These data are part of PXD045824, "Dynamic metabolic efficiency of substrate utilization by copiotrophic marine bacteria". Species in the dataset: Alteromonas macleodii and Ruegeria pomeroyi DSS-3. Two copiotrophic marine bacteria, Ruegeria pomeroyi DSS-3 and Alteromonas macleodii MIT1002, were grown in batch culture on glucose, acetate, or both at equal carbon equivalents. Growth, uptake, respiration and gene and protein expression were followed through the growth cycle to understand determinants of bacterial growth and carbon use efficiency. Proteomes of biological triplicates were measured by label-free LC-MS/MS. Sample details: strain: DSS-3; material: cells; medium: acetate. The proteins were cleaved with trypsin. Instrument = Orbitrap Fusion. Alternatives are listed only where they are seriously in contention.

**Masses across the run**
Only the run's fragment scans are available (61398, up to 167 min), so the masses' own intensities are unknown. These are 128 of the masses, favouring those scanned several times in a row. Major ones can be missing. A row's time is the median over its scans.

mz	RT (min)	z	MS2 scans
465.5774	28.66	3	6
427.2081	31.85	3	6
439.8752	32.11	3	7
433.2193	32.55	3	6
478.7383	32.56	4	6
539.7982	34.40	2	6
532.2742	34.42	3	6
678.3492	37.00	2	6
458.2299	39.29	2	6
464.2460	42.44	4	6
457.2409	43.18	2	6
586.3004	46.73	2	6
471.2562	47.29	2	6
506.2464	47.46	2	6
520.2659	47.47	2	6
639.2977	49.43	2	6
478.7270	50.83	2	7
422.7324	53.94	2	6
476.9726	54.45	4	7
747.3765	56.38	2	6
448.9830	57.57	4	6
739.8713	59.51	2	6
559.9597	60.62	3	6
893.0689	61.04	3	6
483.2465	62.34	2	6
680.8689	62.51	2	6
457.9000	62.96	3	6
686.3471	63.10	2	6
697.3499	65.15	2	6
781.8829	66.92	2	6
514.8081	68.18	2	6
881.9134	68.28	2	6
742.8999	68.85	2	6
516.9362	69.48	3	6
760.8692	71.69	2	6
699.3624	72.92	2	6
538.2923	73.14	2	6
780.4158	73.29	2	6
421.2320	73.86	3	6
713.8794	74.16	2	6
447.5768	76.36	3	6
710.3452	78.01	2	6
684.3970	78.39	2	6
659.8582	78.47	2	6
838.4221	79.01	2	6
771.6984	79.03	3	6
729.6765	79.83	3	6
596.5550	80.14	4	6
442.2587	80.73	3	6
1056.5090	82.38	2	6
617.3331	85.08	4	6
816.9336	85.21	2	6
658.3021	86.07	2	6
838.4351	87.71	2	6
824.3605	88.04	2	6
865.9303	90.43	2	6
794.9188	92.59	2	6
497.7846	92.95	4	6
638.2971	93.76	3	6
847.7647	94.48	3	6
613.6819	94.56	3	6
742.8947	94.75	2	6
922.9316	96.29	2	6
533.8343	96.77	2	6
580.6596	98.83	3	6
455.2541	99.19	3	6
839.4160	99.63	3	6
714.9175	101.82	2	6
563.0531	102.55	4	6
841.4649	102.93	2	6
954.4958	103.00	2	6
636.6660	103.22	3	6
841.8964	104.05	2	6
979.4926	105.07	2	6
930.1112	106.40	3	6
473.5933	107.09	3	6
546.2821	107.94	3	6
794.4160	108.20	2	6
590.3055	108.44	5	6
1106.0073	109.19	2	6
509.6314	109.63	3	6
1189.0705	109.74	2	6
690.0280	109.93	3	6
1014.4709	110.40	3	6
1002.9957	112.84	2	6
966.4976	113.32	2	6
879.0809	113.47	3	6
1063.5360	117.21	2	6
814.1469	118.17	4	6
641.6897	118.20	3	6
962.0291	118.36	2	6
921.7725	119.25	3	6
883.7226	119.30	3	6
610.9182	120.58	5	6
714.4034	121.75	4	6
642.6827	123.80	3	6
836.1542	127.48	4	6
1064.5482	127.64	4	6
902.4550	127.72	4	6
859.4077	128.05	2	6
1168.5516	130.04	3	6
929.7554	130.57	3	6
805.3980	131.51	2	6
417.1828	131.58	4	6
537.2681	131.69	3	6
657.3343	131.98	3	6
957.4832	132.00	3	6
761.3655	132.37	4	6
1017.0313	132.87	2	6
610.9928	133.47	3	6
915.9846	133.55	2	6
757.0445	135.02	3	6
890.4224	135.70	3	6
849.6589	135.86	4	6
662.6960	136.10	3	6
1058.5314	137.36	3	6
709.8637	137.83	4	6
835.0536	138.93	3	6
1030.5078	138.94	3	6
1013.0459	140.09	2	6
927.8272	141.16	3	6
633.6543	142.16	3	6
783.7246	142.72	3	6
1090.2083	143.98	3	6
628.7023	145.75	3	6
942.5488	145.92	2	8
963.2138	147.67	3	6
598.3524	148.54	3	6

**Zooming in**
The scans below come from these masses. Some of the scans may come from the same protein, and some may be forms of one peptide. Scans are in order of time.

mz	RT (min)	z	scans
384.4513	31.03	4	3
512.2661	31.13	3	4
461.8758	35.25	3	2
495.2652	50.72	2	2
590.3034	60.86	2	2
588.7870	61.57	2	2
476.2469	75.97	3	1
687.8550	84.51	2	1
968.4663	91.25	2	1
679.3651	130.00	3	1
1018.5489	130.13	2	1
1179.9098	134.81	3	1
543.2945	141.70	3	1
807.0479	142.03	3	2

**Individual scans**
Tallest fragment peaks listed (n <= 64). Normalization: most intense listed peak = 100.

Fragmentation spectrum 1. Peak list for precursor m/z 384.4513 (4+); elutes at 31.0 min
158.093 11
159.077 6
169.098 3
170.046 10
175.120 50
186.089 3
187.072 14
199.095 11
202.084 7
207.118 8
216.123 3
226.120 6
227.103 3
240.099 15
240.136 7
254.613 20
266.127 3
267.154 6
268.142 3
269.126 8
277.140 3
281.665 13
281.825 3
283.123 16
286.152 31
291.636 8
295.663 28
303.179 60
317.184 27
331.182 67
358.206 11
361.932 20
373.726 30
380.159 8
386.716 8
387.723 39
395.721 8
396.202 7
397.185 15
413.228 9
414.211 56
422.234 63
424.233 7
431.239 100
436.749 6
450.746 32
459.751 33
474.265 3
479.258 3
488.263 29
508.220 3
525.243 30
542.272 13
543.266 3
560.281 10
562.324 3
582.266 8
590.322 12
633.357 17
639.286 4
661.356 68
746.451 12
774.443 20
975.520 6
Peaks accounted for:
| m/z | ion |
|---|---|
| 175.120 | y(1) |
| 303.179 | y(2) |
| 431.239 | y(3) |
| 216.123 | y(3)^2 |
| 560.281 | y(4) |
| 266.127 | b(3) |
| 590.322 | b(6) |
| 295.663 | b(6)^2 |
| 661.356 | b(7) |
| 331.182 | b(7)^2 |
| 774.443 | b(8) |
| 387.723 | b(8)^2 |
| 459.751 | b(10)^2 |
| 975.520 | b(11) |
| 488.263 | b(11)^2 |
| 158.093 | y(1)-NH3 |
| 286.152 | y(2)-NH3 |
| 413.228 | y(3)-H2O |
| 414.211 | y(3)-NH3 |
| 542.272 | y(4)-H2O |
| 450.746 | b(10)-H2O^2 |
| 479.258 | b(11)-H2O^2 |
| 562.324 | a(6) |
| 633.357 | a(7) |
| 746.451 | a(8) |
| 159.077 | internal GE-CO |
| 169.098 | internal PA |
| 187.072 | internal GE |
| 202.084 | internal SGG |
| 240.136 | internal PAA |
Suggested sequence: AGHRPAALSGGEQQR
Conf.: 99%
From: Lipoprotein-releasing system ATP-binding protein LolD (lolD, Q5LUD0)

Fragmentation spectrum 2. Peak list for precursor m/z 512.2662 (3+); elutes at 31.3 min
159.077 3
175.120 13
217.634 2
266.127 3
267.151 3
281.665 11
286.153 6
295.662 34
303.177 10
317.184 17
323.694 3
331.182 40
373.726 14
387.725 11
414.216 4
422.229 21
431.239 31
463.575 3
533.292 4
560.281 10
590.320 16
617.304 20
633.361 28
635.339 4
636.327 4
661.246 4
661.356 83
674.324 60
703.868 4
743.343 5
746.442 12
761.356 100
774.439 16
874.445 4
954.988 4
Same neutral mass as scan 1, in a different charge state and at about the same time. Shared peaks include scan 1's b(7), b(7)^2, b(8), b(8)^2, y(1), y(2), y(3) and y(4).
Peaks accounted for:
| m/z | ion |
|---|---|
| 175.120 | y(1) |
| 303.177 | y(2) |
| 431.239 | y(3) |
| 560.281 | y(4) |
| 617.304 | y(5) |
| 674.324 | y(6) |
| 761.356 | y(7) |
| 874.445 | y(8) |
| 635.339 | y(12)^2 |
| 703.868 | y(13)^2 |
| 266.127 | b(3) |
| 422.229 | b(4) |
| 590.320 | b(6) |
| 295.662 | b(6)^2 |
| 661.356 | b(7) |
| 331.182 | b(7)^2 |
| 774.439 | b(8) |
| 387.725 | b(8)^2 |
| 286.153 | y(2)-NH3 |
| 414.216 | y(3)-NH3 |
| 743.343 | y(7)-H2O |
| 633.361 | a(7) |
| 746.442 | a(8) |
Suggested sequence: AGHRPAALSGGEQQR
Conf.: 99%
From: Lipoprotein-releasing system ATP-binding protein LolD (lolD, Q5LUD0)

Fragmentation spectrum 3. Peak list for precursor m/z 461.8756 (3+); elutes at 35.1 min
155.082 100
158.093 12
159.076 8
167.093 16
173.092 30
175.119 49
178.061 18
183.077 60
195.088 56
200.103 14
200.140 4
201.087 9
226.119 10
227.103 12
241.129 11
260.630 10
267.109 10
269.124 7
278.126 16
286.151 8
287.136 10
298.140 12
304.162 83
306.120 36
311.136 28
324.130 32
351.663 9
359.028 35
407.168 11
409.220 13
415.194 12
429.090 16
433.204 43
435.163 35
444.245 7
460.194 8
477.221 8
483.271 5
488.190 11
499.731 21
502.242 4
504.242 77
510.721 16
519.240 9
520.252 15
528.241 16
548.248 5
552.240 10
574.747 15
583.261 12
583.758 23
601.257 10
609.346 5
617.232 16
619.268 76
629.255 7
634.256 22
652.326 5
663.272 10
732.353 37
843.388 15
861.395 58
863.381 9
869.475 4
Peaks accounted for:
| m/z | ion |
|---|---|
| 175.119 | y(1) |
| 304.162 | y(2) |
| 433.204 | y(3) |
| 504.242 | y(4) |
| 619.268 | y(5) |
| 732.353 | y(6) |
| 861.395 | y(7) |
| 499.731 | y(8)^2 |
| 528.241 | y(9)^2 |
| 201.087 | b(2) |
| 158.093 | y(1)-NH3 |
| 286.151 | y(2)-H2O |
| 287.136 | y(2)-NH3 |
| 415.194 | y(3)-H2O |
| 601.257 | y(5)-H2O |
| 843.388 | y(7)-H2O |
| 519.240 | y(9)-H2O^2 |
| 583.261 | y(10)-H2O^2 |
| 583.758 | y(10)-NH3^2 |
| 183.077 | b(2)-H2O |
| 311.136 | b(3)-H2O |
| 634.256 | b(6)-H2O |
| 173.092 | a(2) |
| 167.093 | internal GH-CO |
| 195.088 | internal GH |
| 200.103 | internal AQ |
| 267.109 | internal HE |
| 306.120 | internal GHE-H2O |
| 324.130 | internal GHE |
Suggested sequence: EAQGHEIDAEER
Conf.: 99%
From: Type II secretory pathway, component PulF (SPO3336, Q5LN76)

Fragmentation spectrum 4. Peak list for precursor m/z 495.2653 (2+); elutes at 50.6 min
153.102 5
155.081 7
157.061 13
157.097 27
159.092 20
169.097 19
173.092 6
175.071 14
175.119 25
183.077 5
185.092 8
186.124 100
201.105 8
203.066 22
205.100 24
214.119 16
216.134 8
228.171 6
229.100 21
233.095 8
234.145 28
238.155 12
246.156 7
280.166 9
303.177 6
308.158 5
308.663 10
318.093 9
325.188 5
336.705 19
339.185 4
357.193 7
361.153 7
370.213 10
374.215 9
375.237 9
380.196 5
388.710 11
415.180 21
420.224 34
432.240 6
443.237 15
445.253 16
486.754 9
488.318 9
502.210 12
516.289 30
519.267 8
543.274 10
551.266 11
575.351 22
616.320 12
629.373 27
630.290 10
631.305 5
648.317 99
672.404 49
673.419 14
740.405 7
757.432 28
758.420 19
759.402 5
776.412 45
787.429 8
Peaks accounted for:
| m/z | ion |
|---|---|
| 175.119 | y(1) |
| 246.156 | y(2) |
| 303.177 | y(3) |
| 374.215 | y(4) |
| 445.253 | y(5) |
| 516.289 | y(6) |
| 629.373 | y(7) |
| 757.432 | y(8) |
| 233.095 | b(2) |
| 361.153 | b(3) |
| 740.405 | y(8)-NH3 |
| 205.100 | a(2) |
| 486.754 | precursor-NH3^2 |
| 214.119 | internal AAA |
Suggested sequence: TMQLAAAGAR
Conf.: 99%
From: Ribosomal RNA small subunit methyltransferase B, putative (SPO3376, Q5LN36)

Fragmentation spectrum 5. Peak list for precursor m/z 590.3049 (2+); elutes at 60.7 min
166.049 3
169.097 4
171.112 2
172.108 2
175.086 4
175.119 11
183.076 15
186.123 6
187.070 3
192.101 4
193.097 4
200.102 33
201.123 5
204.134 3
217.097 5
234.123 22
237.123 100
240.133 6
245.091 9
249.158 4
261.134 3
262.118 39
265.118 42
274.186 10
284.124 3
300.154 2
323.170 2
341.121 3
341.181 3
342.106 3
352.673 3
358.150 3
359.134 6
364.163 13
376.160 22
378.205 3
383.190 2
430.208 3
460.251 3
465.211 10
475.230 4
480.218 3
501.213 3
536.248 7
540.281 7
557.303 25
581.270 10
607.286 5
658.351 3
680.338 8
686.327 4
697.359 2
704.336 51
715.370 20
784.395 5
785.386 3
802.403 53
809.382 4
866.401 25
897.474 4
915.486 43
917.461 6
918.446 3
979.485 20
Peaks accounted for:
| m/z | ion |
|---|---|
| 175.119 | y(1) |
| 274.186 | y(2) |
| 460.251 | y(4) |
| 557.303 | y(5) |
| 658.351 | y(6) |
| 715.370 | y(7) |
| 802.403 | y(8) |
| 915.486 | y(9) |
| 265.118 | b(2) |
| 378.205 | b(3) |
| 540.281 | y(5)-NH3 |
| 697.359 | y(7)-H2O |
| 784.395 | y(8)-H2O |
| 897.474 | y(9)-H2O |
| 237.123 | a(2) |
| 187.070 | internal GE |
| 201.123 | internal LS |
| 284.124 | internal PGE |
| 383.190 | internal PGEV |
Suggested sequence: TYLSGTPGEVR
Conf.: 99%
From: Lipoprotein-releasing system ATP-binding protein LolD (lolD, Q5LUD0)
Further peaks fit a co-eluting peptide: NFNVPAATC(+57.02)GK/2 at m/z 589.78, with y(2) 204.134, b(2) 262.118, y(3) 364.163, b(3) 376.160, y(4) 465.211, b(4) 475.230, y(5) 536.248, y(6) 607.286, y(7) 704.336

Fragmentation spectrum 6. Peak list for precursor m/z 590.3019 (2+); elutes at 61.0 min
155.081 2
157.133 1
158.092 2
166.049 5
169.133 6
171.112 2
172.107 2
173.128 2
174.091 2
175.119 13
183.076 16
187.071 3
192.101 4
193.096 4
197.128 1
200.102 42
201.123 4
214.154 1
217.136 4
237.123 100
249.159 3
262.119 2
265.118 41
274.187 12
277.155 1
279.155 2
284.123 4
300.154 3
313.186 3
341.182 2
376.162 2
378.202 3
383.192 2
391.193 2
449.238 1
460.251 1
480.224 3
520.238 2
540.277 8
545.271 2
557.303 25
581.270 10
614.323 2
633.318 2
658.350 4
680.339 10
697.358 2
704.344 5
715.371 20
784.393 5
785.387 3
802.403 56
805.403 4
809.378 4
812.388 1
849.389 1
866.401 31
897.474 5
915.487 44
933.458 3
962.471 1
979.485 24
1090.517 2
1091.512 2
Same precursor as scan 5 and at about the same time. Recurring here: scan 5's y(1), y(2), y(4), y(5), y(6), y(7), y(8) and y(9).
Peaks accounted for:
| m/z | ion |
|---|---|
| 175.119 | y(1) |
| 274.187 | y(2) |
| 460.251 | y(4) |
| 557.303 | y(5) |
| 279.155 | y(5)^2 |
| 658.350 | y(6) |
| 715.371 | y(7) |
| 802.403 | y(8) |
| 915.487 | y(9) |
| 265.118 | b(2) |
| 378.202 | b(3) |
| 158.092 | y(1)-NH3 |
| 540.277 | y(5)-NH3 |
| 697.358 | y(7)-H2O |
| 784.393 | y(8)-H2O |
| 897.474 | y(9)-H2O |
| 449.238 | y(9)-H2O^2 |
| 237.123 | a(2) |
| 155.081 | internal PG |
| 173.128 | internal LS-CO |
| 187.071 | internal GE |
| 201.123 | internal LS |
| 249.159 | internal YL-CO |
| 277.155 | internal YL |
| 284.123 | internal PGE |
| 383.192 | internal PGEV |
Suggested sequence: TYLSGTPGEVR
Conf.: 99%
From: Lipoprotein-releasing system ATP-binding protein LolD (lolD, Q5LUD0)

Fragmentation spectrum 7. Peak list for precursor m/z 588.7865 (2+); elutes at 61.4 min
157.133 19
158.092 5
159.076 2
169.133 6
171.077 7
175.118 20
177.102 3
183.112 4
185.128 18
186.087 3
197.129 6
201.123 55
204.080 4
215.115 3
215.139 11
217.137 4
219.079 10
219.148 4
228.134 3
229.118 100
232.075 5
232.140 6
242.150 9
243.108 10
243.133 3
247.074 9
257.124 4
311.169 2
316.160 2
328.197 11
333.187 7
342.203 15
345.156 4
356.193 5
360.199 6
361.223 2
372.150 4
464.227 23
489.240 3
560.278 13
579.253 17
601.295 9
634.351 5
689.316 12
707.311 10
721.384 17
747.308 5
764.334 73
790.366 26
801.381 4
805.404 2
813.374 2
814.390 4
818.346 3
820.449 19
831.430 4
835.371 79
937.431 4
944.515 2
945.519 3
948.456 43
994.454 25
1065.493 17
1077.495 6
Peaks accounted for:
| m/z | ion |
|---|---|
| 175.118 | y(1) |
| 232.140 | y(2) |
| 333.187 | y(3) |
| 464.227 | y(4) |
| 579.253 | y(5) |
| 707.311 | y(6) |
| 764.334 | y(7) |
| 835.371 | y(8) |
| 948.456 | y(9) |
| 1077.495 | y(10) |
| 229.118 | b(2) |
| 342.203 | b(3) |
| 158.092 | y(1)-NH3 |
| 215.115 | y(2)-NH3 |
| 316.160 | y(3)-NH3 |
| 345.156 | y(6)-H2O^2 |
| 747.308 | y(7)-NH3 |
| 818.346 | y(8)-NH3 |
| 201.123 | a(2) |
| 157.133 | internal IA-CO |
| 159.076 | internal TG |
| 185.128 | internal IA |
| 186.087 | internal GQ |
| 215.139 | internal EI-CO |
| 219.079 | internal DM-CO |
| 242.150 | internal IAG |
| 243.133 | internal EI |
| 247.074 | internal DM |
| 257.124 | internal AGQ |
| 372.150 | internal AGQD |
Suggested sequence: VEIAGQDMTGR
Conf.: 99%
From: Lipoprotein-releasing system ATP-binding protein LolD (lolD, Q5LUD0)

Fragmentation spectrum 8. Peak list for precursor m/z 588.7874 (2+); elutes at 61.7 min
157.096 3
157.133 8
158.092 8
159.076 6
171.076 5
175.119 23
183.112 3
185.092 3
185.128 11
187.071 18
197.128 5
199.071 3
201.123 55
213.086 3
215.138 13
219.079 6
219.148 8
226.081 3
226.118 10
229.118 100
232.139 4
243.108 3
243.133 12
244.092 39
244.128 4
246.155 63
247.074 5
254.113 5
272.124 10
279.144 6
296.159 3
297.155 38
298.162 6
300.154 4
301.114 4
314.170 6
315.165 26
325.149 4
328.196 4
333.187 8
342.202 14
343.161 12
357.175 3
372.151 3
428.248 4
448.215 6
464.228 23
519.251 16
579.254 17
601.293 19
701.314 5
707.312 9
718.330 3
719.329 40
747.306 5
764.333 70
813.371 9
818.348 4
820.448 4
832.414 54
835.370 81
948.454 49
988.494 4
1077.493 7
The same precursor as scan 7 and at about the same time. The peaks in common include that scan's y(3), y(4), y(5), y(6), y(7), y(8), y(9) and y(10).
Peaks accounted for:
| m/z | ion |
|---|---|
| 175.119 | y(1) |
| 232.139 | y(2) |
| 333.187 | y(3) |
| 464.228 | y(4) |
| 579.254 | y(5) |
| 707.312 | y(6) |
| 764.333 | y(7) |
| 835.370 | y(8) |
| 948.454 | y(9) |
| 1077.493 | y(10) |
| 229.118 | b(2) |
| 342.202 | b(3) |
| 158.092 | y(1)-NH3 |
| 747.306 | y(7)-NH3 |
| 818.348 | y(8)-NH3 |
| 201.123 | a(2) |
| 157.133 | internal IA-CO |
| 159.076 | internal TG |
| 185.128 | internal IA |
| 215.138 | internal EI-CO |
| 219.079 | internal DM-CO |
| 243.133 | internal EI |
| 247.074 | internal DM |
| 296.159 | internal EIA-H2O |
| 301.114 | internal GQD |
| 314.170 | internal EIA |
| 372.151 | internal AGQD |
Suggested sequence: VEIAGQDMTGR
Conf.: 99%
From: Lipoprotein-releasing system ATP-binding protein LolD (lolD, Q5LUD0)
Further peaks fit a co-eluting peptide: ADGVLEAASDAR/2 at m/z 587.79, with b(2) 187.071, b(3) 244.092, y(2) 246.155, b(4) 343.161, y(4) 448.215, y(5) 519.251, y(7) 719.329, y(8) 832.414

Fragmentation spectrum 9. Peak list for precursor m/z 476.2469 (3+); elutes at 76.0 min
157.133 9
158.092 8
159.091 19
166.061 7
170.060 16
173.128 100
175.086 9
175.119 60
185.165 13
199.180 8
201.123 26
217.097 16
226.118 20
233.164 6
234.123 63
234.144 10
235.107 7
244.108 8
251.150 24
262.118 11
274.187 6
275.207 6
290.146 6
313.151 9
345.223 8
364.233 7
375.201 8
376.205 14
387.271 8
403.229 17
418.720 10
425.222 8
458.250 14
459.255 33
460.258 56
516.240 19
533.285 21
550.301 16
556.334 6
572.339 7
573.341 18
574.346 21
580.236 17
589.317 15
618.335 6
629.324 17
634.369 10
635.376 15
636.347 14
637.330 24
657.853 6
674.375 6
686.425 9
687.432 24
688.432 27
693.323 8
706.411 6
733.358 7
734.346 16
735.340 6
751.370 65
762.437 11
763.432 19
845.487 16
Peaks accounted for: none made
Suggested sequence: unidentified

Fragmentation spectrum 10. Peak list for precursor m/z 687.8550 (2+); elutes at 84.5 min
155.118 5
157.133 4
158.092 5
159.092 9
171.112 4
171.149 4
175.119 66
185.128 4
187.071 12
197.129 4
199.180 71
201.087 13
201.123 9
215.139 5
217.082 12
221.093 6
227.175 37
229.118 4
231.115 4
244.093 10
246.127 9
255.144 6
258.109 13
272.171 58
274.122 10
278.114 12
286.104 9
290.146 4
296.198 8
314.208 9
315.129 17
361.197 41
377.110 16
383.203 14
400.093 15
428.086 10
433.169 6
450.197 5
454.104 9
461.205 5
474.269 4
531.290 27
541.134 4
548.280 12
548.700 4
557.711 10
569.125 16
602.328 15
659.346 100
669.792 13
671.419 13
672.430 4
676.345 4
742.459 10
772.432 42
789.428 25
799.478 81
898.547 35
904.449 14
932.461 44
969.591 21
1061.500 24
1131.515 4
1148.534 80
Peaks accounted for:
| m/z | ion |
|---|---|
| 175.119 | y(1) |
| 290.146 | y(2) |
| 474.269 | y(4) |
| 531.290 | y(5) |
| 602.328 | y(6) |
| 659.346 | y(7) |
| 772.432 | y(8) |
| 932.461 | y(9) |
| 1061.500 | y(10) |
| 1148.534 | y(11) |
| 227.175 | b(2) |
| 314.208 | b(3) |
| 158.092 | y(1)-NH3 |
| 1131.515 | y(11)-NH3 |
| 296.198 | b(3)-H2O |
| 199.180 | a(2) |
| 157.133 | internal AL-CO |
| 171.112 | internal LG |
| 185.128 | internal AL |
| 201.123 | internal LS |
| 217.082 | internal SE |
| 229.118 | internal LD |
| 246.127 | internal C(+57.02)L-CO |
| 274.122 | internal C(+57.02)L |
| 377.110 | internal SEC(+57.02) |
Suggested sequence: LLSEC(+57.02)LGAGALDR
Conf.: 99%
From: Ribosomal RNA small subunit methyltransferase B, putative (SPO3376, Q5LN36)
Further peaks fit a co-eluting peptide: YGGEAVGAGNILVR/2 at m/z 688.37, with b(2) 221.093, b(3) 278.114, y(6) 671.419, y(7) 742.459, y(8) 799.478, y(9) 898.547, y(10) 969.591

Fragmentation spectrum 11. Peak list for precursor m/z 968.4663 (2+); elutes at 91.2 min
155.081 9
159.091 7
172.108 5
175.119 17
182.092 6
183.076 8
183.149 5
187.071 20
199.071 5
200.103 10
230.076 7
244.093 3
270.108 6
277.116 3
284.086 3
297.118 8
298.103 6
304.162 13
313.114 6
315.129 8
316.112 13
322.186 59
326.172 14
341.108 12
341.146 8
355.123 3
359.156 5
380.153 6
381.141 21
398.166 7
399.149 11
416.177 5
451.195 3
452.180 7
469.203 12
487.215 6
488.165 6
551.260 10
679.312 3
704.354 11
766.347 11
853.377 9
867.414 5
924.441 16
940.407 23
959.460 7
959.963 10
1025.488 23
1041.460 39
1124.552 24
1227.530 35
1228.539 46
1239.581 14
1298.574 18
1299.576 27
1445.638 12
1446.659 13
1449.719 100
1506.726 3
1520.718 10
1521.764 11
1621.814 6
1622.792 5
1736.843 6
Peaks accounted for:
| m/z | ion |
|---|---|
| 175.119 | y(1) |
| 304.162 | y(2) |
| 704.354 | y(6) |
| 867.414 | y(7) |
| 924.441 | y(8) |
| 1025.488 | y(9) |
| 1124.552 | y(10) |
| 1239.581 | y(11) |
| 1449.719 | y(13) |
| 1621.814 | y(15) |
| 1736.843 | y(16) |
| 200.103 | b(2) |
| 315.129 | b(3) |
| 416.177 | b(4) |
| 487.215 | b(5) |
| 182.092 | b(2)-H2O |
| 183.076 | b(2)-NH3 |
| 297.118 | b(3)-H2O |
| 298.103 | b(3)-NH3 |
| 398.166 | b(4)-H2O |
| 399.149 | b(4)-NH3 |
| 469.203 | b(5)-H2O |
| 172.108 | a(2) |
| 959.460 | precursor-H2O^2 |
| 959.963 | precursor-NH3^2 |
| 187.071 | internal AD |
| 326.172 | internal PLD |
| 359.156 | internal ADTA |
Suggested sequence: QADTAPLDVTGYGTLEER
Conf.: 99%
From: Type II secretory pathway, component PulF (SPO3336, Q5LN76)
Further peaks fit a co-eluting peptide: GDGEEFAWTSSSQGGDFR/2 at m/z 966.90, with b(3) 230.076, y(2) 322.186, b(5) 488.165, y(5) 551.260, y(6) 679.312, y(7) 766.347, y(8) 853.377, y(9) 940.407, y(10) 1041.460, y(11) 1227.530, y(12) 1298.574, y(13) 1445.638

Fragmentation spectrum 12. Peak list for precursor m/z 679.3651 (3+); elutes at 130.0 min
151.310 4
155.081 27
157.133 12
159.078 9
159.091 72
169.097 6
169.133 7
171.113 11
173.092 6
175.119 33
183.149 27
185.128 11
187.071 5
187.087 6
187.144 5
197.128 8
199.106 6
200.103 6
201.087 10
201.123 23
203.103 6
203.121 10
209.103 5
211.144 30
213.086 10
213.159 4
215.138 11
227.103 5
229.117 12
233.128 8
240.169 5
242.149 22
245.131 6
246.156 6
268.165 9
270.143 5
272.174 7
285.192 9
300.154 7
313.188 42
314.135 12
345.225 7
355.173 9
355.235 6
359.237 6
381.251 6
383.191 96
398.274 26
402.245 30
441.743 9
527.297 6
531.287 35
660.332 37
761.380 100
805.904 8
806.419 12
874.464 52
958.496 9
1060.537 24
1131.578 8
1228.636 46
Peaks accounted for:
| m/z | ion |
|---|---|
| 175.119 | y(1) |
| 345.225 | y(3) |
| 402.245 | y(4) |
| 531.287 | y(5) |
| 660.332 | y(6) |
| 761.380 | y(7) |
| 874.464 | y(8) |
| 1060.537 | y(9) |
| 1131.578 | y(10) |
| 1228.636 | y(11) |
| 805.904 | y(15)^2 |
| 313.188 | b(4) |
| 285.192 | a(4) |
| 155.081 | internal PG |
| 157.133 | internal AL-CO |
| 159.078 | internal EG-CO |
| 169.097 | internal PA |
| 171.113 | internal LG |
| 183.149 | internal LP-CO |
| 185.128 | internal AL |
| 187.071 | internal EG |
| 187.144 | internal IT-CO |
| 197.128 | internal IT-H2O |
| 201.123 | internal ID-CO |
| 211.144 | internal LP |
| 213.086 | internal DP |
| 215.138 | internal IT |
| 229.117 | internal ID |
| 242.149 | internal ALG |
| 268.165 | internal GLP |
| 355.235 | internal ALGL |
| 381.251 | internal LGLP |
| 383.191 | internal PGID |
| 159.091 | imm(W) |
Suggested sequence: AALGLPGIDPAWITEEGGLR
Conf.: 99%
From: Ribosomal RNA small subunit methyltransferase B, putative (SPO3376, Q5LN36)

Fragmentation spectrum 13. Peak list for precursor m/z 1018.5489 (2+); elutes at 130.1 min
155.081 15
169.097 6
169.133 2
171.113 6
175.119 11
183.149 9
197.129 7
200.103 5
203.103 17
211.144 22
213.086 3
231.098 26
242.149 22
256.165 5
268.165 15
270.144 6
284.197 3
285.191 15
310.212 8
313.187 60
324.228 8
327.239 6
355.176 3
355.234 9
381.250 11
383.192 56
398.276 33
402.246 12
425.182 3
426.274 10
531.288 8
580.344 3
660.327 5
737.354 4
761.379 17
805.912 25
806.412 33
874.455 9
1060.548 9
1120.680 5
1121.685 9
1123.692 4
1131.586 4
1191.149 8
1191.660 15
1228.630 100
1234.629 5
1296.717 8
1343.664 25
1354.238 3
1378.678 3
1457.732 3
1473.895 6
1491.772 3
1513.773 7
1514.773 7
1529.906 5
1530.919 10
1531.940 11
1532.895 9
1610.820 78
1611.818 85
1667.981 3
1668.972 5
The same neutral mass as scan 12, in a different charge state and at about the same time. Shared peaks include that scan's y(5), y(6), y(7), y(8), y(9), y(10), y(11) and y(15)^2.
Peaks accounted for:
| m/z | ion |
|---|---|
| 175.119 | y(1) |
| 402.246 | y(4) |
| 531.288 | y(5) |
| 660.327 | y(6) |
| 761.379 | y(7) |
| 874.455 | y(8) |
| 1060.548 | y(9) |
| 1131.586 | y(10) |
| 1228.630 | y(11) |
| 1343.664 | y(12) |
| 1513.773 | y(14) |
| 1610.820 | y(15) |
| 805.912 | y(15)^2 |
| 256.165 | b(3) |
| 313.187 | b(4) |
| 426.274 | b(5) |
| 580.344 | b(7) |
| 285.191 | a(4) |
| 398.276 | a(5) |
| 155.081 | internal PG |
| 169.097 | internal PA |
| 171.113 | internal LG |
| 183.149 | internal LP-CO |
| 203.103 | internal TE-CO |
| 211.144 | internal LP |
| 213.086 | internal DP |
| 231.098 | internal TE |
| 242.149 | internal ALG |
| 268.165 | internal GLP |
| 284.197 | internal LGL |
| 355.176 | internal PAW |
| 355.234 | internal ALGL |
| 381.250 | internal LGLP |
| 383.192 | internal PGID |
| 806.412 | y(15)^2 13C |
| 1514.773 | y(14) 13C |
| 1611.818 | y(15) 13C |
Suggested sequence: AALGLPGIDPAWITEEGGLR
Conf.: 90%
From: Ribosomal RNA small subunit methyltransferase B, putative (SPO3376, Q5LN36)

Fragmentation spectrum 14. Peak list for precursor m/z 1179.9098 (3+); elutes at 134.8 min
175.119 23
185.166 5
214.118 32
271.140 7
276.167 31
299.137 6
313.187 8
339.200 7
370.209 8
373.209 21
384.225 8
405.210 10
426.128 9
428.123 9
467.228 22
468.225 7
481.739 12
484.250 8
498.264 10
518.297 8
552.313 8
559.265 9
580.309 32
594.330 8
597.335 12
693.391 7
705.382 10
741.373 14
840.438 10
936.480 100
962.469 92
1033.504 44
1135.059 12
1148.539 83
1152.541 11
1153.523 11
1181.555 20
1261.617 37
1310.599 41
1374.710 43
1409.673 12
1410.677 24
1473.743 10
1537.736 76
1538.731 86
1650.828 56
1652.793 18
Peaks accounted for:
| m/z | ion |
|---|---|
| 175.119 | y(1) |
| 705.382 | y(7) |
| 962.469 | y(9) |
| 481.739 | y(9)^2 |
| 1033.504 | y(10) |
| 1148.539 | y(11) |
| 1261.617 | y(12) |
| 1374.710 | y(13) |
| 559.265 | b(6) |
| 1152.541 | y(22)-H2O^2 |
| 741.373 | b(8)-H2O |
| 840.438 | b(9)-H2O |
| 373.209 | internal TGTI |
Suggested sequence: TGLSAETVVGDALEQGGQYDAVLLDAPC(+57.02)SATGTIR selected as M+2
Conf.: 45%
Lower-ranked matches: TGLSAETVVGDALEQGGQ(+0.98)YDAVLLDAPC(+57.02)SATGTIR selected as M+1, probability 5%; TGLSAETVVGDALEQ(+0.98)GGQYDAVLLDAPC(+57.02)SATGTIR selected as M+1, probability 5%
A deamidated peptide is hard to tell from a heavier isotope of the unmodified one.
From: Ribosomal RNA small subunit methyltransferase B, putative (SPO3376, Q5LN36), if the peptide is right

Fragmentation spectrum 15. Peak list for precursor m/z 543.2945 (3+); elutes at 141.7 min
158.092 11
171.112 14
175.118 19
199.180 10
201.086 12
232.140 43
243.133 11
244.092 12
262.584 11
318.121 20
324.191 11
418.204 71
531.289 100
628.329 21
Peaks accounted for:
| m/z | ion |
|---|---|
| 175.118 | y(1) |
| 232.140 | y(2) |
| 418.204 | y(4) |
| 531.289 | y(5) |
| 628.329 | b(6) |
| 158.092 | y(1)-NH3 |
| 171.112 | internal LG |
| 244.092 | internal DQ |
Suggested sequence: QSAIDLLDQILGEGR
Conf.: 90%
From: Ribosomal RNA small subunit methyltransferase B, putative (SPO3376, Q5LN36)

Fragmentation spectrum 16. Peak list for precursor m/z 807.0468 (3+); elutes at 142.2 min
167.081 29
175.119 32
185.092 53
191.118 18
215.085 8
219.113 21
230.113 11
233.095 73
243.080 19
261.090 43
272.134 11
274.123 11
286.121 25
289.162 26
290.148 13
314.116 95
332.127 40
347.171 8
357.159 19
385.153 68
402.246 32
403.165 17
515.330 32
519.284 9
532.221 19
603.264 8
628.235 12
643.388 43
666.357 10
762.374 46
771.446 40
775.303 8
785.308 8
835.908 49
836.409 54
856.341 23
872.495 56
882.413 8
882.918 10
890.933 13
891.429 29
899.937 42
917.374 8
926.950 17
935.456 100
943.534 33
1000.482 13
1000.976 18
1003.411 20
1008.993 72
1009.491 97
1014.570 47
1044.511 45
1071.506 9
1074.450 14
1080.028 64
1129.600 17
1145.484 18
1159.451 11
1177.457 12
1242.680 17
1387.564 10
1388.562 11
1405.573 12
Peaks accounted for: none made
Suggested sequence: no peptide assigned

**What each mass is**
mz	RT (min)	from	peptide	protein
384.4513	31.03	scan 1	AGHRPAALSGGEQQR	lolD
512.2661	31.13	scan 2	AGHRPAALSGGEQQR	lolD
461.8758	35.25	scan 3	EAQGHEIDAEER	Type II secretory pathway, component PulF (Q5LN76)
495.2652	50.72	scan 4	TMQLAAAGAR	Ribosomal RNA small subunit methyltransferase B, putative (Q5LN36)
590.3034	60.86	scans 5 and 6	TYLSGTPGEVR	lolD
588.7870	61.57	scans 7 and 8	VEIAGQDMTGR	lolD
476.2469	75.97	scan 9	unknown	-
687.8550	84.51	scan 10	LLSEC(+57.02)LGAGALDR	Ribosomal RNA small subunit methyltransferase B, putative (Q5LN36)
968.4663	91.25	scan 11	QADTAPLDVTGYGTLEER	Type II secretory pathway, component PulF (Q5LN76)
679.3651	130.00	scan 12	AALGLPGIDPAWITEEGGLR	Ribosomal RNA small subunit methyltransferase B, putative (Q5LN36)
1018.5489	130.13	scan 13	AALGLPGIDPAWITEEGGLR	Ribosomal RNA small subunit methyltransferase B, putative (Q5LN36)
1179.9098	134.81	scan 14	TGLSAETVVGDALEQGGQYDAVLLDAPC(+57.02)SATGTIR selected as M+2 (only a guess)	Ribosomal RNA small subunit methyltransferase B, putative (Q5LN36), if the peptide is right
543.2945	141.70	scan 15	QSAIDLLDQILGEGR	Ribosomal RNA small subunit methyltransferase B, putative (Q5LN36)
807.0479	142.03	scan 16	unknown	-

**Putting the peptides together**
- Scans 1, 2, 5, 6, 7 and 8: 3 peptides of Lipoprotein-releasing system ATP-binding protein LolD (lolD, Q5LUD0). These scans cover residues 14-24, 67-77 and 140-154 of its 228 residues.
- Scans 3 and 11: 2 peptides of Type II secretory pathway, component PulF (SPO3336, Q5LN76). These scans cover residues 57-86 of its 113 residues.
- Scans 4, 10, 12, 13 and 15: 4 peptides of Ribosomal RNA small subunit methyltransferase B, putative (SPO3376, Q5LN36). These scans cover residues 10-37, 243-252 and 376-395 of its 423 residues. Scan 14 may belong here too.